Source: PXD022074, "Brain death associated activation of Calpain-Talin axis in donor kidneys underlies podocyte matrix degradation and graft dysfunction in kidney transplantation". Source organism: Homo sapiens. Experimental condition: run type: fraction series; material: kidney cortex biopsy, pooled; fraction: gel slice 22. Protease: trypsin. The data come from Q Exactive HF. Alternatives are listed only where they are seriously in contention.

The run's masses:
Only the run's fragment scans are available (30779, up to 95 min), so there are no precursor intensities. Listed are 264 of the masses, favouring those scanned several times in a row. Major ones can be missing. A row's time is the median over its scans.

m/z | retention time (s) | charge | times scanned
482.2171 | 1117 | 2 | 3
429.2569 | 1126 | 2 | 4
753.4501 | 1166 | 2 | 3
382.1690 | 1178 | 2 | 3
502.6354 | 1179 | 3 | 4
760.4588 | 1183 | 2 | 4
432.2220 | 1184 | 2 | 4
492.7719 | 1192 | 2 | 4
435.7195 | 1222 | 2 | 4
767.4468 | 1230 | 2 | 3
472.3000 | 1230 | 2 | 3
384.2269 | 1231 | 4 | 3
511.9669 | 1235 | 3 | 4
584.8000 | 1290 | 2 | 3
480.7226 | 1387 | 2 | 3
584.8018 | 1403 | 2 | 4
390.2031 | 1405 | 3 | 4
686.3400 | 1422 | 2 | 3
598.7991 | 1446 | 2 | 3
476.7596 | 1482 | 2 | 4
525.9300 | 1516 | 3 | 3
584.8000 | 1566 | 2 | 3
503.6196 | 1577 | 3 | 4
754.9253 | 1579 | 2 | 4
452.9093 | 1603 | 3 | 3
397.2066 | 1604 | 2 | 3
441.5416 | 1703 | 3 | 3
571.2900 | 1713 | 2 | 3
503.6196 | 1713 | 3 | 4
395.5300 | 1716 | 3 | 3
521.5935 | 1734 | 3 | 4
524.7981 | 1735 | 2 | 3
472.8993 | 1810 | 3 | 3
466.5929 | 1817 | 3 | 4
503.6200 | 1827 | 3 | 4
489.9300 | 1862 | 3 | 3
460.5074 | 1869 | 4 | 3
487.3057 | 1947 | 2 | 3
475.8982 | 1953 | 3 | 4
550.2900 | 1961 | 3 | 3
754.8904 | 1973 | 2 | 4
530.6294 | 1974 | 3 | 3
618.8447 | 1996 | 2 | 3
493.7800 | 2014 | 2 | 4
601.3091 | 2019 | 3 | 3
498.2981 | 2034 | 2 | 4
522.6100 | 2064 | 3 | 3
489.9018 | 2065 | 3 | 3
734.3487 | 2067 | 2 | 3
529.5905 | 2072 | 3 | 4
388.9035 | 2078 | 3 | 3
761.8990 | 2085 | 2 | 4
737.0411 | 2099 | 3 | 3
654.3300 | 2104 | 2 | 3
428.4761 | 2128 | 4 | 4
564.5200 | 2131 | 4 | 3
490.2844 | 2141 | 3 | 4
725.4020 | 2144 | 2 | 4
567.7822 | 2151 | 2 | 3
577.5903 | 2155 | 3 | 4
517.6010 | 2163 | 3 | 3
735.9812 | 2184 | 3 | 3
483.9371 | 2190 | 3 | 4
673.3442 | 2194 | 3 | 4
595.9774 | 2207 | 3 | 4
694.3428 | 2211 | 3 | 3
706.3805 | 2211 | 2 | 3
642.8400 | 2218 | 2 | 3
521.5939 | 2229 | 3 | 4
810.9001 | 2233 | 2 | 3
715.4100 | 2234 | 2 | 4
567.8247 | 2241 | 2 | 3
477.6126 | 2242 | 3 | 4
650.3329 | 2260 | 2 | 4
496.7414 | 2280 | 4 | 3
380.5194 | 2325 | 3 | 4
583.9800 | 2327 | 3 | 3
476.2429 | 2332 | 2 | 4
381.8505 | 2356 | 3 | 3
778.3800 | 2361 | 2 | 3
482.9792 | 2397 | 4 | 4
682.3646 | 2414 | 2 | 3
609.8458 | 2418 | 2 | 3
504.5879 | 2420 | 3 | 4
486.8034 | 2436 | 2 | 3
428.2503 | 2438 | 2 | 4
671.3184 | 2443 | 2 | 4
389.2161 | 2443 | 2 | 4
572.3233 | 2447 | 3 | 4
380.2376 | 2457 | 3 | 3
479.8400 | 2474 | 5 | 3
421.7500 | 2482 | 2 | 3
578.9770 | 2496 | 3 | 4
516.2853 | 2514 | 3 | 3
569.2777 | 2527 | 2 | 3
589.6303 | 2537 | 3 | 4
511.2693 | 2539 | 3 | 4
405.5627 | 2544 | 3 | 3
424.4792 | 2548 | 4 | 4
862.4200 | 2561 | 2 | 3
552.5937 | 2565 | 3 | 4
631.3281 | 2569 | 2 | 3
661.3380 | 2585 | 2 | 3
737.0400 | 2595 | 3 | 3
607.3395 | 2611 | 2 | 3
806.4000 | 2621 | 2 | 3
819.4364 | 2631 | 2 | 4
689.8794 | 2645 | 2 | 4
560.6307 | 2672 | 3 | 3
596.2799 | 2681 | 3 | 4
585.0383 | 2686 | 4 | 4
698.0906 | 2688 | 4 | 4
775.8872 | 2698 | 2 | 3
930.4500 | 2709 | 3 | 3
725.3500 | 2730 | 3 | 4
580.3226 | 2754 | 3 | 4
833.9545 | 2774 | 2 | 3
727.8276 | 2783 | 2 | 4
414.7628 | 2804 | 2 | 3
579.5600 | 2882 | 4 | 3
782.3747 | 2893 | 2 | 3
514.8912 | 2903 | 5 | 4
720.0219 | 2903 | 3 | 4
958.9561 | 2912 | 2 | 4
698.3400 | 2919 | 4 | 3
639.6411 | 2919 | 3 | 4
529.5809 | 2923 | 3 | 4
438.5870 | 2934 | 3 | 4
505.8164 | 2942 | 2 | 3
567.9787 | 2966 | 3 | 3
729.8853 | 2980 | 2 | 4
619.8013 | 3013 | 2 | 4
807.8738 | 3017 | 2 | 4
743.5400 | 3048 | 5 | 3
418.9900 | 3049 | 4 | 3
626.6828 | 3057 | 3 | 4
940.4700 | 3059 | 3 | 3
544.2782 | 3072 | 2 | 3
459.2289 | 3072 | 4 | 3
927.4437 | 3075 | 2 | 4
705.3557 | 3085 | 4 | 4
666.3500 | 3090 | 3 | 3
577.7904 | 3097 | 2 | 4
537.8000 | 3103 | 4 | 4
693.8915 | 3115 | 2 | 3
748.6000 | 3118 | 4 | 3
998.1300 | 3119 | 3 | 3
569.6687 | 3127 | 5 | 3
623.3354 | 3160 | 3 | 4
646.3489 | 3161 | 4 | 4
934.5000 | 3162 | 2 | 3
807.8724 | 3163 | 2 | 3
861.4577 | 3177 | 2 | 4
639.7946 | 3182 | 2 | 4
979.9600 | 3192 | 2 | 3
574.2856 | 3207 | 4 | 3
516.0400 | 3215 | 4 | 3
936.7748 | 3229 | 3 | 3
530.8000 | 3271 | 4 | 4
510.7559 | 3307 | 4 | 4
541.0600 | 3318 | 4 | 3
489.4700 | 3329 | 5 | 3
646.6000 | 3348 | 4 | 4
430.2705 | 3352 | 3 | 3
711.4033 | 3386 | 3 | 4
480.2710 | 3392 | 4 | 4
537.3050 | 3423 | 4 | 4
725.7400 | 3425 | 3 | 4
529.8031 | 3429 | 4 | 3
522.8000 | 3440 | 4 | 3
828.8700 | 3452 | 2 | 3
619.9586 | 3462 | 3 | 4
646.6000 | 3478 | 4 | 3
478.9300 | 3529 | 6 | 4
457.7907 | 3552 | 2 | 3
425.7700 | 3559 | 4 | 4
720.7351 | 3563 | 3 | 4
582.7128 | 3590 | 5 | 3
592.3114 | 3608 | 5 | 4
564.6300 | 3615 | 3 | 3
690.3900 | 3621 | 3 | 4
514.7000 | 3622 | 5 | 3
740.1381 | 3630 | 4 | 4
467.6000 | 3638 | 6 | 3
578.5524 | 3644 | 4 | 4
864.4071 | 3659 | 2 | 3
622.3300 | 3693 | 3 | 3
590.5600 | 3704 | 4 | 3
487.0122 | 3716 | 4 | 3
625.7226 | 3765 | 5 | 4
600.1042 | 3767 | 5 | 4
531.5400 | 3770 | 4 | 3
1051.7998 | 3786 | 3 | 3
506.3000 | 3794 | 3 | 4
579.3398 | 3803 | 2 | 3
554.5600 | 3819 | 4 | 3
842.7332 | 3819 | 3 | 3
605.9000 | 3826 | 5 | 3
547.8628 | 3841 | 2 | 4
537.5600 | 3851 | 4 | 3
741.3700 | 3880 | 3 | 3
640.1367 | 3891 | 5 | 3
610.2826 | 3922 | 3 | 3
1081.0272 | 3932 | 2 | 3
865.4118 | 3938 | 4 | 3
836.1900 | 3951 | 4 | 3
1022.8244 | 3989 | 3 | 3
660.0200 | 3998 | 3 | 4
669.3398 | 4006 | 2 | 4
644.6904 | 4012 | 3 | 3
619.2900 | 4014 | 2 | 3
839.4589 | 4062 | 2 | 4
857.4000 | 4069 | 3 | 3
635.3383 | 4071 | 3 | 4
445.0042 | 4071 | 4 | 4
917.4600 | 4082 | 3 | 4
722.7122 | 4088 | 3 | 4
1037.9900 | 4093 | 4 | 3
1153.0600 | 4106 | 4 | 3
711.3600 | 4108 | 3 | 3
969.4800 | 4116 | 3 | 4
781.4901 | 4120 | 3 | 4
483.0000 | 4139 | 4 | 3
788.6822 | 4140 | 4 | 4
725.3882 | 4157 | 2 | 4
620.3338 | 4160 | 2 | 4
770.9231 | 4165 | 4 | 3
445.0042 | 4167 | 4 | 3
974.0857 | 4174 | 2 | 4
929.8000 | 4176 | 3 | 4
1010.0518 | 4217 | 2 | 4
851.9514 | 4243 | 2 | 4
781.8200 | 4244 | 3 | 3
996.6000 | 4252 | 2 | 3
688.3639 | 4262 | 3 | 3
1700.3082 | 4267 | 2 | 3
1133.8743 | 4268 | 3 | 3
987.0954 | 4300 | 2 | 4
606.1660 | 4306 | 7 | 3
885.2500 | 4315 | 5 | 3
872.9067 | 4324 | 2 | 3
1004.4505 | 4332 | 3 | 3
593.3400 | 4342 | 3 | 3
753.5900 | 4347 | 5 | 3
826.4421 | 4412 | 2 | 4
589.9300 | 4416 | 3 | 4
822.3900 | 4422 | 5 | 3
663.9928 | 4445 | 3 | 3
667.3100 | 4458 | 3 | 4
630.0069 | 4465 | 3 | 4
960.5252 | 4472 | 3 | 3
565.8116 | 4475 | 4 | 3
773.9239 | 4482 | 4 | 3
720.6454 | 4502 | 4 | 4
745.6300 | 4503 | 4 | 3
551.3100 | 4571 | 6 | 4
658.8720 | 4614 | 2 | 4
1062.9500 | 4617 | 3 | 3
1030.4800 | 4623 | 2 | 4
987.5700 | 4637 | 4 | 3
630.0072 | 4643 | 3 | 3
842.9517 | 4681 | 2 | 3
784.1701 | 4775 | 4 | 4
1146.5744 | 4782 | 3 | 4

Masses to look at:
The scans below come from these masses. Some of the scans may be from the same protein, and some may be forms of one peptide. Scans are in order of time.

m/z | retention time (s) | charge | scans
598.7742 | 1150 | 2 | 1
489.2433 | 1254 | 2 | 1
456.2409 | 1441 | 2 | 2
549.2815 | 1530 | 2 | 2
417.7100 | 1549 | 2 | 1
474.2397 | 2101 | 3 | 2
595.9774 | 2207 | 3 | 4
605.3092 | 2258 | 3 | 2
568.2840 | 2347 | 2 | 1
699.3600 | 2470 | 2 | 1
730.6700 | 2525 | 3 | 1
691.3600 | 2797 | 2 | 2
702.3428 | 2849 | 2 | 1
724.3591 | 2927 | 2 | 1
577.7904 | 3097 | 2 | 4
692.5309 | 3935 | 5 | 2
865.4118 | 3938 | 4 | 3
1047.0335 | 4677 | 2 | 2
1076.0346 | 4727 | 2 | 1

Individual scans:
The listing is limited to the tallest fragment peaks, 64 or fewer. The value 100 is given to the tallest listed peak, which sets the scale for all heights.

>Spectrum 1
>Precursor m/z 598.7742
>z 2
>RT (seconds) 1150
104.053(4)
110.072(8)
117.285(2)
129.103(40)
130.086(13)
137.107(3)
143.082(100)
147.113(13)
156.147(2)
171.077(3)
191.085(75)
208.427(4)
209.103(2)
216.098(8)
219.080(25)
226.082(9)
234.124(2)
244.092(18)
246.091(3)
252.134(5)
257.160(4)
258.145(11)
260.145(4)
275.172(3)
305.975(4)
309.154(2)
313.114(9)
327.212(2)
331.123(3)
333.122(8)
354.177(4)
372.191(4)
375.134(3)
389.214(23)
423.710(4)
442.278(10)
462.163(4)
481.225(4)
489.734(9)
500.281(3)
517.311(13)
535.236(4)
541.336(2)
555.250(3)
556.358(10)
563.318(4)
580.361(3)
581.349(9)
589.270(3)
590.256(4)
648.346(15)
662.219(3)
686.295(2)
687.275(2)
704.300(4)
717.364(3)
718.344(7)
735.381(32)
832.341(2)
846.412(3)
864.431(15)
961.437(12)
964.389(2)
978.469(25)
Call: SMNESMKNQK - 99%
Protein: Plasminogen receptor (KT) (PLGRKT, Q9HBL7)
Fragment annotation: {"104.053": "imm M", "129.103": "y1-H2O", "130.086": "y1-NH3", "147.113": "y1", "191.085": "a2", "216.098": "NE-CO internal", "219.080": "b2", "226.082": "NE-H2O internal", "244.092": "NE internal", "246.091": "MN internal", "257.160": "y2-H2O", "258.145": "y2-NH3", "260.145": "MK internal", "275.172": "y2", "313.114": "NES-H2O internal", "331.123": "NES internal", "333.122": "b3", "372.191": "y3-NH3", "375.134": "MNE internal", "389.214": "y3", "423.710": "y7-H2O 2+", "462.163": "b4", "481.225": "y8-NH3 2+", "489.734": "y8 2+", "500.281": "y4-NH3", "517.311": "y4", "555.250": "y9 2+", "590.256": "precursor-NH3 2+", "648.346": "y5", "662.219": "b6-H2O", "717.364": "y6-H2O", "718.344": "y6-NH3", "735.381": "y6", "846.412": "y7-H2O", "864.431": "y7", "961.437": "y8-NH3", "978.469": "y8"}

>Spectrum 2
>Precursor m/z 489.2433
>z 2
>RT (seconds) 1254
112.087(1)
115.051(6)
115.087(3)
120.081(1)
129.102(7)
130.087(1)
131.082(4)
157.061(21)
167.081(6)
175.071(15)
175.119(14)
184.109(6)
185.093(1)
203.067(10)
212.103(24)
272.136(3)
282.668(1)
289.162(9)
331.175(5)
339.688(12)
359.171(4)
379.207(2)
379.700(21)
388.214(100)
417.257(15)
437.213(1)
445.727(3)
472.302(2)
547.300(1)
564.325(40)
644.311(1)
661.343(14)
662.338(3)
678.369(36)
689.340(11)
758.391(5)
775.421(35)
Call: SDPNFKNR - 99%
Protein: Mitochondrial import receptor subunit TOM20 homolog (TOMM20, Q15388)
Fragment annotation: {"112.087": "imm R-NH3", "120.081": "imm F", "175.071": "a2", "175.119": "y1", "184.109": "PN-CO internal", "203.067": "b2", "212.103": "PN internal", "272.136": "y2-NH3", "282.668": "y4 2+", "289.162": "y2", "331.175": "y5-NH3 2+", "339.688": "y5 2+", "359.171": "PNF internal", "379.700": "y6-NH3 2+", "388.214": "y6 2+", "417.257": "y3", "437.213": "y7-NH3 2+", "445.727": "y7 2+", "547.300": "y4-NH3", "564.325": "y4", "661.343": "y5-NH3", "678.369": "y5", "758.391": "y6-NH3", "775.421": "y6"}

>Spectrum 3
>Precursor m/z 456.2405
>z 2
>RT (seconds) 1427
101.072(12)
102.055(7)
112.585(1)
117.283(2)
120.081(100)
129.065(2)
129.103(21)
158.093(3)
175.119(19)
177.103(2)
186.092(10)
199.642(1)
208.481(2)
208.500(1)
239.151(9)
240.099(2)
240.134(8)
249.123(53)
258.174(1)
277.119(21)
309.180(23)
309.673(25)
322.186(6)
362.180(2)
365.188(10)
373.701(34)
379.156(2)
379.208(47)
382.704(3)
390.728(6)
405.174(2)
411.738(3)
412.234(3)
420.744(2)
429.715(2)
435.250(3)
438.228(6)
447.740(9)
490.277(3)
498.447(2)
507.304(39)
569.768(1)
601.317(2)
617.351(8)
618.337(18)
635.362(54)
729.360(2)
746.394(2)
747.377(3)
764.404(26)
Call: FEQKGFR - 99%
Protein: Nucleoside diphosphate kinase B (NME2, P22392) (or a close relative)
Fragment annotation: {"101.072": "imm Q", "102.055": "imm E", "120.081": "imm F", "158.093": "y1-NH3", "175.119": "y1", "249.123": "a2", "277.119": "b2", "309.673": "y5-NH3 2+", "322.186": "y2", "362.180": "y3-NH3", "373.701": "y6-H2O 2+", "379.208": "y3", "382.704": "y6 2+", "405.174": "b3", "490.277": "y4-NH3", "507.304": "y4", "618.337": "y5-NH3", "635.362": "y5", "746.394": "y6-H2O", "747.377": "y6-NH3", "764.404": "y6"}

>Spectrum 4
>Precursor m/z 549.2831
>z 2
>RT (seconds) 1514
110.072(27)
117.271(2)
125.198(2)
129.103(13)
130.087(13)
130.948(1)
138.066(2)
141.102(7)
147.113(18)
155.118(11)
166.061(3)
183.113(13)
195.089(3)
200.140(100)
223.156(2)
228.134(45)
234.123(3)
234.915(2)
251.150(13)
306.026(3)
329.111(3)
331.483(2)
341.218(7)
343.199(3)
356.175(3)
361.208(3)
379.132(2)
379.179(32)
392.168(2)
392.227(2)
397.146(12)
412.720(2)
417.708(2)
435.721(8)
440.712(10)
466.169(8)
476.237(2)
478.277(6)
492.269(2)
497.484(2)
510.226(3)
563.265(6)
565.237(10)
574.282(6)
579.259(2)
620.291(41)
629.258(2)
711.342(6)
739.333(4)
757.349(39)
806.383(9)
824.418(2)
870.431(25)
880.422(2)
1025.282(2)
Call: NIIHGSDS(+27.99)VK - 80%; or something else - 20%
Protein: Nucleoside diphosphate kinase B (NME2, P22392) (or a close relative), if the peptide is right
Fragment annotation: {"110.072": "imm H", "129.103": "y1-H2O", "130.087": "y1-NH3", "147.113": "y1", "195.089": "HG internal", "200.140": "a2", "223.156": "IH-CO internal", "228.134": "b2", "251.150": "IH internal", "341.218": "b3", "343.199": "y3-H2O", "361.208": "y3", "379.179": "y7 2+", "397.146": "HGSD internal", "435.721": "y8 2+", "476.237": "y4", "478.277": "b4", "563.265": "y5", "620.291": "y6", "739.333": "y7-H2O", "757.349": "y7", "870.431": "y8"}

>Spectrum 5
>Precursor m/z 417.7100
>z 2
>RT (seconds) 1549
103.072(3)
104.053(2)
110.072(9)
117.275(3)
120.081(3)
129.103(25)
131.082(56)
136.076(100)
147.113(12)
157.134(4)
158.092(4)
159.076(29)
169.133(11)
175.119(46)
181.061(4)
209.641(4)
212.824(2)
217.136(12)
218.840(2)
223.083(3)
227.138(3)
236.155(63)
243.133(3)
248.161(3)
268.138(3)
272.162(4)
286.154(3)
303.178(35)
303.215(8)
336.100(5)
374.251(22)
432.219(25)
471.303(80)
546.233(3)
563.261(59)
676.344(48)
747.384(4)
Call: SALMEQR - 99%
Protein: Protein JTB (JTB, O76095)
Fragment annotation: {"104.053": "imm M", "131.082": "a2", "158.092": "y1-NH3", "159.076": "b2", "175.119": "y1", "272.162": "b3", "286.154": "y2-NH3", "303.178": "y2", "432.219": "y3", "546.233": "y4-NH3", "563.261": "y4", "676.344": "y5", "747.384": "y6"}

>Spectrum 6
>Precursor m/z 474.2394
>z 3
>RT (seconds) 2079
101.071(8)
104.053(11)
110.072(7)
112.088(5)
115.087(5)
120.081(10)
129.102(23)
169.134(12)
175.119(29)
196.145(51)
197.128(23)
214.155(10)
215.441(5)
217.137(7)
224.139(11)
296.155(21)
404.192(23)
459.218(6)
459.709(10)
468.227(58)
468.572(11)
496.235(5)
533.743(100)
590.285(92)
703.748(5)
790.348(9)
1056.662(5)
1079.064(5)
Call: QLIMQSEMRER - 99%
Protein: Plasminogen receptor (KT) (PLGRKT, Q9HBL7)
Fragment annotation: {"101.071": "a1", "104.053": "imm M", "112.088": "imm R-NH3", "175.119": "y1", "214.155": "a2", "224.139": "b2-H2O", "296.155": "y4 2+", "404.192": "y6 2+", "459.218": "y7-H2O 2+", "459.709": "y7-NH3 2+", "468.227": "y7 2+", "533.743": "y8 2+", "590.285": "y9 2+", "790.348": "y6-NH3"}

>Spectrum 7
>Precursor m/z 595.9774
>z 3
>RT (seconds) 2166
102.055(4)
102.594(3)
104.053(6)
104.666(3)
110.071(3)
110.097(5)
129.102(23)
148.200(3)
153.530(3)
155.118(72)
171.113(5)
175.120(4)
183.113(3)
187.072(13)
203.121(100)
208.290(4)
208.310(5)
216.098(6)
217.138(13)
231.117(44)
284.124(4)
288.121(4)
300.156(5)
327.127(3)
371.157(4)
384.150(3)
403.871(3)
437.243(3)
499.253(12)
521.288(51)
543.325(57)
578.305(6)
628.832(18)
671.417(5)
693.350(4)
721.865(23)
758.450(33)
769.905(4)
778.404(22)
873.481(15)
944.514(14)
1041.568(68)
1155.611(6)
Call: VMLGETNPADSKPGTIR - 99%
Protein: Nucleoside diphosphate kinase B (NME2, P22392) (or a close relative)
Fragment annotation: {"102.055": "imm E", "104.053": "imm M", "171.113": "LG internal", "175.120": "y1", "187.072": "GE internal", "203.121": "a2", "216.098": "TN internal", "231.117": "b2", "284.124": "PAD internal", "288.121": "GET internal", "300.156": "LGE internal", "371.157": "PADS internal", "437.243": "y8 2+", "499.253": "PADSK internal", "521.288": "y10 2+", "543.325": "y5", "578.305": "y11 2+", "628.832": "y12 2+", "671.417": "y6", "693.350": "y13 2+", "721.865": "y14 2+", "758.450": "y7", "778.404": "y15 2+", "873.481": "y8", "944.514": "y9", "1041.568": "y10", "1155.611": "y11"}

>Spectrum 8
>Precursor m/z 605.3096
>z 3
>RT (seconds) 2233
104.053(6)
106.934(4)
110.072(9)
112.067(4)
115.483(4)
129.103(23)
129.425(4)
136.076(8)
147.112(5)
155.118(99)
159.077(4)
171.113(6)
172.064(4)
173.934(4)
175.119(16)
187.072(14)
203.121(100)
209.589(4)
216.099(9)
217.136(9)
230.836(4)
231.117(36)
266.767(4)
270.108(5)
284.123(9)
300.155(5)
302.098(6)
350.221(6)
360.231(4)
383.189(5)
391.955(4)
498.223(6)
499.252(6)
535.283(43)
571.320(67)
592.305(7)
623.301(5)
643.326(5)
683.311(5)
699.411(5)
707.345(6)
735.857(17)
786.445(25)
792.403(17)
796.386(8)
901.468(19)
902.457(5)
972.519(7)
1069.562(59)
Relative to scan 7, this peptide measures about 28.00 Da heavier. The peaks in common include scan 7's b2 and y1. Moved by the same mass: scan 7's y5 to 571.320, y6 to 699.411, y7 to 786.445, y8 to 901.468, y9 to 972.519.
Call: VMLGETNPADSKPGT(+27.99)IR - 85%; or something else - 15%
Protein: Nucleoside diphosphate kinase B (NME2, P22392) (or a close relative)
Fragment annotation: {"104.053": "imm M", "159.077": "GE-CO internal", "171.113": "LG internal", "175.119": "y1", "187.072": "GE internal", "203.121": "a2", "216.099": "TN internal", "231.117": "b2", "284.123": "PAD internal", "300.155": "LGE internal", "499.252": "PADSK internal", "535.283": "y10 2+", "571.320": "y5", "592.305": "y11 2+", "699.411": "y6", "707.345": "y13 2+", "735.857": "y14 2+", "786.445": "y7", "792.403": "y15 2+", "901.468": "y8", "972.519": "y9", "1069.562": "y10"}

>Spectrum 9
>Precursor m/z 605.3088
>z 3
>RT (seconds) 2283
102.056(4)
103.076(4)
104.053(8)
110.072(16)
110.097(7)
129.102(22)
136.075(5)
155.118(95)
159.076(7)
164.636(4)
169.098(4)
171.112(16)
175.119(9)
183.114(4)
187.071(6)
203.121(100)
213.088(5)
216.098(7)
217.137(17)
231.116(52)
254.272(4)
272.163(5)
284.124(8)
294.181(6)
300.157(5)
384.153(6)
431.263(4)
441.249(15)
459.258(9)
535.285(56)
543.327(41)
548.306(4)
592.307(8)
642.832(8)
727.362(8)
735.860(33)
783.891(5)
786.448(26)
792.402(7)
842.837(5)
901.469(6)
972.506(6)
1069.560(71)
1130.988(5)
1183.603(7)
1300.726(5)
Same precursor as scan 8. A modification may sit on another residue here, which would move the fragments between the two sites. Recurring here: that scan's y7, y8, y9, y10, y10 2+, y11 2+, y14 2+ and y15 2+.
Call: VMLGETNPADS(+27.99)KPGTIR - 90%
Protein: Nucleoside diphosphate kinase B (NME2, P22392) (or a close relative)
Fragment annotation: {"102.056": "imm E", "104.053": "imm M", "159.076": "GT internal", "169.098": "PA internal", "171.112": "LG internal", "175.119": "y1", "187.071": "GE internal", "203.121": "a2", "216.098": "TN internal", "231.116": "b2", "272.163": "y5 2+", "284.124": "PAD internal", "300.157": "LGE internal", "535.285": "y10 2+", "543.327": "y5", "592.307": "y11 2+", "642.832": "y12 2+", "735.860": "y14 2+", "783.891": "y15-NH3 2+", "786.448": "y7", "792.402": "y15 2+", "901.469": "y8", "972.506": "y9", "1069.560": "y10", "1183.603": "y11"}

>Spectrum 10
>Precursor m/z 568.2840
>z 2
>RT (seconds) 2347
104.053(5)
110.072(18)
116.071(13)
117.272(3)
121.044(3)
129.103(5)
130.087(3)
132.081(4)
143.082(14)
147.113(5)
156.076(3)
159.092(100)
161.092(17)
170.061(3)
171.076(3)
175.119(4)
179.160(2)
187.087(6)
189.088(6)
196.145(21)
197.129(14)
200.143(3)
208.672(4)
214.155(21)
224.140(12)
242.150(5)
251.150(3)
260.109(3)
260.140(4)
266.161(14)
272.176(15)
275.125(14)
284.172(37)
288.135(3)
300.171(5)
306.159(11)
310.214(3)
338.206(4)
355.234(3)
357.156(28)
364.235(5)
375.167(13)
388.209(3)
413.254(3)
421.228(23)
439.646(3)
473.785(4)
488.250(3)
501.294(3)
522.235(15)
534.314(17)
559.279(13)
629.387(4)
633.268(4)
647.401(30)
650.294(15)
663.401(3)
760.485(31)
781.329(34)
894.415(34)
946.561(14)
Call: QLIMQSEMR - 99%
Protein: Plasminogen receptor (KT) (PLGRKT, Q9HBL7)
Fragment annotation: {"104.053": "imm M", "175.119": "y1", "214.155": "a2", "224.140": "b2-H2O", "242.150": "b2", "306.159": "y2", "338.206": "b3-NH3", "355.234": "b3", "522.235": "y4", "559.279": "precursor-H2O 2+", "633.268": "y5-NH3", "650.294": "y5", "781.329": "y6", "894.415": "y7"}
Likely also present: STWLILHHK (2+), giving y1 147.113, b2 189.088, y2 284.172, b3 375.167, y3 421.228, b4 488.250, y4 534.314, y5 647.401, y6 760.485, y7 946.561

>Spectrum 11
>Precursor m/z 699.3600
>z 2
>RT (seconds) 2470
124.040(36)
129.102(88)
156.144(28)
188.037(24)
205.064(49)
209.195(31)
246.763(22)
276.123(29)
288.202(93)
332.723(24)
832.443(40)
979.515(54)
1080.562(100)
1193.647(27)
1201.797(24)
Call: GM(+15.99)ITFESIEKAR - 90%
Protein: Plasminogen receptor (KT) (PLGRKT, Q9HBL7)
Fragment annotation: {"205.064": "b2", "832.443": "y7", "979.515": "y8", "1080.562": "y9", "1193.647": "y10"}

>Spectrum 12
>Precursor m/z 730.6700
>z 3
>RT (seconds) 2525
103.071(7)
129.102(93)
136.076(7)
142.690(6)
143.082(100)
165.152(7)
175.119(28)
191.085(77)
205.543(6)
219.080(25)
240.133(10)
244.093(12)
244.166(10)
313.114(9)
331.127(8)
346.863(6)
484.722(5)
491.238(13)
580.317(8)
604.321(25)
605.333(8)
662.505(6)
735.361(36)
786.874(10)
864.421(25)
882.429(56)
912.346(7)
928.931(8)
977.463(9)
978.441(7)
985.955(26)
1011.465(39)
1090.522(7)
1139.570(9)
Call: SMNESMKNQKEFMLMNAR at M+1 - 98%
Protein: Plasminogen receptor (KT) (PLGRKT, Q9HBL7)
Fragment annotation: {"175.119": "y1", "191.085": "a2", "219.080": "b2", "244.093": "NE internal", "491.238": "y4", "604.321": "y5", "735.361": "y6", "864.421": "y14 2+", "882.429": "y7", "928.931": "y15 2+", "977.463": "y16-NH3 2+", "985.955": "y16 2+", "1011.465": "y8", "1139.570": "y9"}

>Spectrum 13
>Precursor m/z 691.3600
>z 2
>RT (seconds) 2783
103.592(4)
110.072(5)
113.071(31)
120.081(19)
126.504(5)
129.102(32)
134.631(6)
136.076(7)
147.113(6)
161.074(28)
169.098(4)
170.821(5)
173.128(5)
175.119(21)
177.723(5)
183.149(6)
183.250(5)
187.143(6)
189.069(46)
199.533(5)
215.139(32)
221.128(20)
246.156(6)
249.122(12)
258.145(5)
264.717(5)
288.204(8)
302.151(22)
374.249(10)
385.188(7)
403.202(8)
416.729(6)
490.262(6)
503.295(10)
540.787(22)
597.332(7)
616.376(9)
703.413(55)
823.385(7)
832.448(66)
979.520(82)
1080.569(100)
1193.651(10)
Relative to scan 11, this peptide measures about 16.00 Da lighter. The peaks in common include that scan's y7, y8, y9 and y10. Moved by the same mass: scan 11's b2 to 189.069.
Call: GMITFESIEKAR - 99%
Protein: Plasminogen receptor (KT) (PLGRKT, Q9HBL7)
Fragment annotation: {"120.081": "imm F", "161.074": "a2", "175.119": "y1", "187.143": "IT-CO internal", "189.069": "b2", "215.139": "IT internal", "221.128": "TF-CO internal", "246.156": "y2", "249.122": "TF internal", "258.145": "EK internal", "302.151": "b3", "374.249": "y3", "385.188": "b4-H2O", "403.202": "b4", "416.729": "y7 2+", "490.262": "y8 2+", "503.295": "y4", "540.787": "y9 2+", "597.332": "y10 2+", "616.376": "y5", "703.413": "y6", "832.448": "y7", "979.520": "y8", "1080.569": "y9", "1193.651": "y10"}

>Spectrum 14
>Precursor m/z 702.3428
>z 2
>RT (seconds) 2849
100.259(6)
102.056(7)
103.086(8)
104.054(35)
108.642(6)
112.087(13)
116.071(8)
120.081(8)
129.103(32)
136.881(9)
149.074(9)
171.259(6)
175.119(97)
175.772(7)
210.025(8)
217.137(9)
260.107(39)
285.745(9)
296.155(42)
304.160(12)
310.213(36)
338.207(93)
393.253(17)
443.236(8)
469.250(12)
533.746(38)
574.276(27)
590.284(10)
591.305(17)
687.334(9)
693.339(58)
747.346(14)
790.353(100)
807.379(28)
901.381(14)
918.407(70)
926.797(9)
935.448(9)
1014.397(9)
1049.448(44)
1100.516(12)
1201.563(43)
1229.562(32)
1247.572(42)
Relative to scan 6, this peptide measures about 17.03 Da lighter. Recurring here: scan 6's y1, y8 2+ and y9 2+.
Call: (-17.03)-QLIMQSEMRER - 99%
Protein: Plasminogen receptor (KT) (PLGRKT, Q9HBL7)
Fragment annotation: {"102.056": "imm E", "104.054": "imm M", "112.087": "imm R-NH3", "175.119": "y1", "260.107": "MQ internal", "304.160": "y2", "310.213": "a3", "338.207": "b3", "443.236": "y3-NH3", "469.250": "b4", "533.746": "y8 2+", "574.276": "y4-NH3", "590.284": "y9 2+", "591.305": "y4", "693.339": "precursor-H2O 2+", "790.353": "y6-NH3", "807.379": "y6", "918.407": "y7-NH3", "935.448": "y7", "1049.448": "y8-NH3", "1100.516": "b9", "1229.562": "b10"}

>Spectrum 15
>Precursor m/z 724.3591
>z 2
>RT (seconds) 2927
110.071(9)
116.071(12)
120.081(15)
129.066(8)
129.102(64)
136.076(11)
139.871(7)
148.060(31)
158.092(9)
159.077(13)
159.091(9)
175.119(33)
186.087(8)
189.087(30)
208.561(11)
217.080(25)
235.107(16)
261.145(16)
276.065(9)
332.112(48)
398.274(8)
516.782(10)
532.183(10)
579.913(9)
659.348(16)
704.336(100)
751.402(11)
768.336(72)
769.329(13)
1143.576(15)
Call: no reliable match

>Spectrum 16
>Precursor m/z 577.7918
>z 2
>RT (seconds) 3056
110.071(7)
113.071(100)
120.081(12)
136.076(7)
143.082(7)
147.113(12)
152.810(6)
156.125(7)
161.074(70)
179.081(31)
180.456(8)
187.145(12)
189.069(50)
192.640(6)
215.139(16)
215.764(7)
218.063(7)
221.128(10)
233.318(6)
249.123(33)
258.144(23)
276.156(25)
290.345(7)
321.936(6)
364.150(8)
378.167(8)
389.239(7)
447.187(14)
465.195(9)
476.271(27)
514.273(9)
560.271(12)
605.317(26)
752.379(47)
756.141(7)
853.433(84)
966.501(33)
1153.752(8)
Relative to scan 13, the neutral mass is about 227.14 Da lighter. Recurring here: that scan's b2. Moved by the same mass: scan 13's y3 to 147.113 (y1 here), y4 to 276.156 (y2 here), y5 to 389.239 (y3 here), y6 to 476.271 (y4 here), y7 to 605.317 (y5 here).
Call: GMITFESIEK - 99%
Protein: Plasminogen receptor (KT) (PLGRKT, Q9HBL7)
Fragment annotation: {"120.081": "imm F", "147.113": "y1", "161.074": "a2", "187.145": "IT-CO internal", "189.069": "b2", "215.139": "IT internal", "221.128": "TF-CO internal", "249.123": "TF internal", "258.144": "y2-H2O", "276.156": "y2", "364.150": "FES internal", "378.167": "TFE internal", "389.239": "y3", "465.195": "TFES internal", "476.271": "y4", "605.317": "y5", "752.379": "y6", "853.433": "y7", "966.501": "y8"}

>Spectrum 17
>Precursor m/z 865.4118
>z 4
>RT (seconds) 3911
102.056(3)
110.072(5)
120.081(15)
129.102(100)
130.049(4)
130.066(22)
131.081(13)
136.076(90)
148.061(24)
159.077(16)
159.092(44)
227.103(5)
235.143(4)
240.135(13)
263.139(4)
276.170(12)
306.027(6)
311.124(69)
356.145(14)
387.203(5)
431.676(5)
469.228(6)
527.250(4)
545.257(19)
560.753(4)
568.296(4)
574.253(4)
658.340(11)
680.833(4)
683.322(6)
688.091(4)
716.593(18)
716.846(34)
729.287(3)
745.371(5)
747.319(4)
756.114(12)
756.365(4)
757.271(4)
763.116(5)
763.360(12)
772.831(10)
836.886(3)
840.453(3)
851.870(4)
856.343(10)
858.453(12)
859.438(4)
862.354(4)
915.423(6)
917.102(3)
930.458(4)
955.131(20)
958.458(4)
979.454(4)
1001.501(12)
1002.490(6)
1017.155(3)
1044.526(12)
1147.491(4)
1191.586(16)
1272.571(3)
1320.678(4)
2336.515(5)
Call: SAEKEISLWFKPEELVDYKSC(+57.02)AHDWVYE - 90%
Protein: Nucleoside diphosphate kinase B (NME2, P22392)
Fragment annotation: {"102.056": "imm E", "110.072": "imm H", "120.081": "imm F", "130.049": "y1-H2O", "131.081": "a2", "136.076": "imm Y", "148.061": "y1", "159.077": "b2", "159.092": "imm W", "227.103": "PE internal", "235.143": "VY-CO internal", "263.139": "VY internal", "276.170": "FK internal", "311.124": "y2", "356.145": "PEE internal", "387.203": "SLW internal", "469.228": "PEEL internal", "527.250": "b5-H2O", "545.257": "b5", "568.296": "PEELV internal", "658.340": "b6", "683.322": "PEELVD internal", "745.371": "b7", "840.453": "b8-H2O", "858.453": "b8", "955.131": "b24 3+", "1001.501": "b17 2+", "1017.155": "b25 3+", "1044.526": "b9", "1191.586": "b10"}

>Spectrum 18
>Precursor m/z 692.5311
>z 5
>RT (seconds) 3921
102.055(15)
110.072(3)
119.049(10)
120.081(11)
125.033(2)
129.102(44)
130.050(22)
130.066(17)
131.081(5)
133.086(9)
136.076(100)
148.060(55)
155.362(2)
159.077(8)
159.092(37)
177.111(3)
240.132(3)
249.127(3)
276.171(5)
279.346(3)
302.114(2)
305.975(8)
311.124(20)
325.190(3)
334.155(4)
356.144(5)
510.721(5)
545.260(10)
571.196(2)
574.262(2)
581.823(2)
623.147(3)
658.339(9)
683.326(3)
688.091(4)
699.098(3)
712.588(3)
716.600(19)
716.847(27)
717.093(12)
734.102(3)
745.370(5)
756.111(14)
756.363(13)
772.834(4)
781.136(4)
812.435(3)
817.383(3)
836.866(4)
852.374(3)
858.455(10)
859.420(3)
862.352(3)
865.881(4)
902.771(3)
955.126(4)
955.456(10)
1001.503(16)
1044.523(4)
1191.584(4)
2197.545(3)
The same neutral mass as scan 17, in a different charge state and at about the same time. The peaks in common include scan 17's b6, b7, b8, b9, b17 2+, b24 3+, y1 and y2.
Call: SAEKEISLWFKPEELVDYKSC(+57.02)AHDWVYE - 90%
Protein: Nucleoside diphosphate kinase B (NME2, P22392)
Fragment annotation: {"102.055": "imm E", "110.072": "imm H", "120.081": "imm F", "130.050": "y1-H2O", "131.081": "a2", "136.076": "imm Y", "148.060": "y1", "159.077": "b2", "159.092": "imm W", "276.171": "FK internal", "302.114": "DW internal", "311.124": "y2", "334.155": "WF internal", "356.144": "PEE internal", "545.260": "b5", "658.339": "b6", "683.326": "PEELVD internal", "745.370": "b7", "858.455": "b8", "955.126": "b24 3+", "955.456": "b24 3+ 13C", "1001.503": "b17 2+", "1044.523": "b9"}

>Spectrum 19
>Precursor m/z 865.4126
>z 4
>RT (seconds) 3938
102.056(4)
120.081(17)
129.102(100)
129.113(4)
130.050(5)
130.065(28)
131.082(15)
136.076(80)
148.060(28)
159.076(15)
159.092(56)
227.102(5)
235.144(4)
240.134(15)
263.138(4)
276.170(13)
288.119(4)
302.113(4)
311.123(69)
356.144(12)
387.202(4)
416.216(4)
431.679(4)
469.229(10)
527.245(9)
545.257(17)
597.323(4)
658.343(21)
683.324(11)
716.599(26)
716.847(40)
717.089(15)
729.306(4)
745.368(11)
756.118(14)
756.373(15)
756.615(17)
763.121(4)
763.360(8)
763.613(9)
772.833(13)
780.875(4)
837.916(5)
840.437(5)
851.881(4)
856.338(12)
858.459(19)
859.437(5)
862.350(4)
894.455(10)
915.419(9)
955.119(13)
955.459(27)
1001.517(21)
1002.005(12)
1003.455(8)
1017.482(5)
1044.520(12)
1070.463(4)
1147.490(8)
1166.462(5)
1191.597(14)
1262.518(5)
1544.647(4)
Same neutral mass as scan 18, at another charge and at about the same time. The peaks in common include that scan's b6, b7, b8, b9, b17 2+, b24 3+, y1 and y2.
Call: SAEKEISLWFKPEELVDYKSC(+57.02)AHDWVYE - 99%
Protein: Nucleoside diphosphate kinase B (NME2, P22392)
Fragment annotation: {"102.056": "imm E", "120.081": "imm F", "130.050": "y1-H2O", "131.082": "a2", "136.076": "imm Y", "148.060": "y1", "159.076": "b2", "159.092": "imm W", "227.102": "PE internal", "235.144": "VY-CO internal", "263.138": "VY internal", "276.170": "FK internal", "288.119": "b3", "302.113": "DW internal", "311.123": "y2", "356.144": "PEE internal", "387.202": "SLW internal", "416.216": "b4", "469.229": "PEEL internal", "527.245": "b5-H2O", "545.257": "b5", "658.343": "b6", "683.324": "PEELVD internal", "729.306": "y11 2+", "745.368": "b7", "837.916": "b14 2+", "840.437": "b8-H2O", "858.459": "b8", "894.455": "b15 2+", "955.119": "b24 3+", "955.459": "b24 3+ 13C", "1001.517": "b17 2+", "1044.520": "b9", "1070.463": "y17 2+", "1166.462": "y9", "1191.597": "b10"}

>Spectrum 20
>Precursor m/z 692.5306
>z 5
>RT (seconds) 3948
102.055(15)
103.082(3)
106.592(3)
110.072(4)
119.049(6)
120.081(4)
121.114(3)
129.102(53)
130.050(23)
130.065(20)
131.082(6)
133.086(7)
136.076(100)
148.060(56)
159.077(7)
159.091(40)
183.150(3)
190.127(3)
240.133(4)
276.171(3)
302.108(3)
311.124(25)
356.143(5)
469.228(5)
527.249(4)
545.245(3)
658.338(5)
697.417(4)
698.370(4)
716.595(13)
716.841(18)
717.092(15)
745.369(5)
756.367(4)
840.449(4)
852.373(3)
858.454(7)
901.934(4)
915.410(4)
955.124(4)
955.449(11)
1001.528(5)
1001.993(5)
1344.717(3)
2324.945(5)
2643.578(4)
Same neutral mass as scan 17, at another charge. Recurring here: scan 17's b2, b6, b7, b8, b24 3+, y1 and y2.
Call: SAEKEISLWFKPEELVDYKSC(+57.02)AHDWVYE - 90%
Protein: Nucleoside diphosphate kinase B (NME2, P22392)
Fragment annotation: {"102.055": "imm E", "110.072": "imm H", "120.081": "imm F", "130.050": "y1-H2O", "131.082": "a2", "136.076": "imm Y", "148.060": "y1", "159.077": "b2", "159.091": "imm W", "276.171": "FK internal", "311.124": "y2", "356.143": "PEE internal", "469.228": "PEEL internal", "527.249": "b5-H2O", "658.338": "b6", "745.369": "b7", "840.449": "b8-H2O", "858.454": "b8", "955.124": "b24 3+", "1001.528": "b17 2+"}

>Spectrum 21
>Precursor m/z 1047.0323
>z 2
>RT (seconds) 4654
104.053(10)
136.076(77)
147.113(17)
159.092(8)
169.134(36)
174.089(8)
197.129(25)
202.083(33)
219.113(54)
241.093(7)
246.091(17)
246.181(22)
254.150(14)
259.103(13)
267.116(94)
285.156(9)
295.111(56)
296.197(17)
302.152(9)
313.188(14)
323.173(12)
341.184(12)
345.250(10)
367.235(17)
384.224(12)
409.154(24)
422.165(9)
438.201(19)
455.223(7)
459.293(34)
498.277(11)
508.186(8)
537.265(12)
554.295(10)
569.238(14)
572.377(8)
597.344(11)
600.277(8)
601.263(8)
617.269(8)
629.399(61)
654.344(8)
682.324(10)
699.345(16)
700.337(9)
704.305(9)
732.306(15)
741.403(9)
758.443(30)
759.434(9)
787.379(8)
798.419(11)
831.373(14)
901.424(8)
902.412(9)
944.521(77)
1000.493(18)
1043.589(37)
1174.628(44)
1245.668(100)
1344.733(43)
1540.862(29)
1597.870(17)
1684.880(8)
Call: YMNSGPVVAMVWEGLNVVK - 99%
Protein: Nucleoside diphosphate kinase B (NME2, P22392) (or a close relative)
Fragment annotation: {"104.053": "imm M", "136.076": "imm Y", "147.113": "y1", "159.092": "imm W", "169.134": "PV-CO internal", "174.089": "NS-CO internal", "197.129": "PV internal", "202.083": "NS internal", "241.093": "NSG-H2O internal", "246.091": "MN internal", "246.181": "y2", "254.150": "GPV internal", "259.103": "NSG internal", "267.116": "a2", "285.156": "GLN internal", "295.111": "b2", "296.197": "PVV internal", "302.152": "VAM internal", "313.188": "NVV internal", "341.184": "SGPV internal", "345.250": "y3", "367.235": "PVVA internal", "384.224": "GLNV internal", "409.154": "b3", "459.293": "y4", "498.277": "PVVAM internal", "572.377": "y5", "597.344": "PVVAMV internal", "629.399": "y6", "732.306": "b7-NH3", "758.443": "y7", "831.373": "b8-NH3", "901.424": "b9-H2O", "902.412": "b9-NH3", "944.521": "y8", "1043.589": "y9", "1174.628": "y10", "1245.668": "y11", "1344.733": "y12", "1540.862": "y14", "1597.870": "y15"}

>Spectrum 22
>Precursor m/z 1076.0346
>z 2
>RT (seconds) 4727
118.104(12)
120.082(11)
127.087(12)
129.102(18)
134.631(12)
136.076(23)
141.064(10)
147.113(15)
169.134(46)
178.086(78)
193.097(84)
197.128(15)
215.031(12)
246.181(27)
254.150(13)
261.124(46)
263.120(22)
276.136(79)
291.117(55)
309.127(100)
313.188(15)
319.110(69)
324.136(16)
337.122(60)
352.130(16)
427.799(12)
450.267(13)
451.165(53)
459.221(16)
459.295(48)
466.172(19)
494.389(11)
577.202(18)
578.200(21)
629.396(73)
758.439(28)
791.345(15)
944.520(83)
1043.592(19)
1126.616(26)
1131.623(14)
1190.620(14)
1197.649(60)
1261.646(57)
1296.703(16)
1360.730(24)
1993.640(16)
Compared with scan 21, the neutral mass is about 58.00 Da heavier. Recurring here: that scan's y1, y2, y4, y6, y7, y8 and y9.
Call: (+42.01)-YMNSGPVVAM(+15.99)VWEGLNVVK - 85%; or something else - 15%
Protein: Nucleoside diphosphate kinase B (NME2, P22392) (or a close relative)
Fragment annotation: {"129.102": "y1-H2O", "136.076": "imm Y", "147.113": "y1", "169.134": "PV-CO internal", "178.086": "a1", "197.128": "PV internal", "246.181": "y2", "254.150": "GPV internal", "309.127": "a2", "313.188": "NVV internal", "319.110": "b2-H2O", "337.122": "b2", "451.165": "b3", "459.295": "y4", "577.202": "b5-H2O", "578.200": "b5-NH3", "629.396": "y6", "758.439": "y7", "791.345": "b7", "944.520": "y8", "1043.592": "y9", "1190.620": "y10", "1261.646": "y11", "1360.730": "y12"}

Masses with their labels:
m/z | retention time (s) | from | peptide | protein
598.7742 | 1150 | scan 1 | SMNESMKNQK | PLGRKT
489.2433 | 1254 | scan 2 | SDPNFKNR | TOMM20
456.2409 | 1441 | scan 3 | FEQKGFR | NME2 (or a close relative)
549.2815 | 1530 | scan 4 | NIIHGSDS(+27.99)VK (uncertain) | NME2 (or a close relative), if the peptide is right
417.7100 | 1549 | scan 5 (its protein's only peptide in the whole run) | SALMEQR | JTB (rests on one peptide)
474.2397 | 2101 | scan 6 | QLIMQSEMRER | PLGRKT
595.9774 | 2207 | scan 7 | VMLGETNPADSKPGTIR | NME2 (or a close relative)
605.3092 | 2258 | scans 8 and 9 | VMLGETNPADS(+27.99)KPGTIR | NME2 (or a close relative)
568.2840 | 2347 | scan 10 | QLIMQSEMR | PLGRKT
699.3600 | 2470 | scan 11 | GM(+15.99)ITFESIEKAR | PLGRKT
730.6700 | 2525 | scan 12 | SMNESMKNQKEFMLMNAR at M+1 | PLGRKT
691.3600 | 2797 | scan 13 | GMITFESIEKAR | PLGRKT
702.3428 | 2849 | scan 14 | (-17.03)-QLIMQSEMRER | PLGRKT
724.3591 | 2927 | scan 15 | unlabelled | -
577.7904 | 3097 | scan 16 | GMITFESIEK | PLGRKT
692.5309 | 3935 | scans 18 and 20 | SAEKEISLWFKPEELVDYKSC(+57.02)AHDWVYE | NME2
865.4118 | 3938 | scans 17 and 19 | SAEKEISLWFKPEELVDYKSC(+57.02)AHDWVYE | NME2
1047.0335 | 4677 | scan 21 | YMNSGPVVAMVWEGLNVVK | NME2 (or a close relative)
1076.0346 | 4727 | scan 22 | (+42.01)-YMNSGPVVAM(+15.99)VWEGLNVVK | NME2 (or a close relative)

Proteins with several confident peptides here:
- Scans 1, 6, 10, 11, 12, 13, 14 and 16: 6 peptides of Plasminogen receptor (KT) (PLGRKT, Q9HBL7). These scans cover residues 8-25, 31-41 and 126-137 of its 147 residues.
- Scans 3, 7, 8, 9, 17, 18, 19, 20, 21 and 22: 4 peptides of Nucleoside diphosphate kinase B (NME2, P22392). These scans cover residues 28-34, 67-85, 89-105 and 125-152 of its 152 residues. 3 of the peptides could also come from a close relative. Scan 4 may belong here too.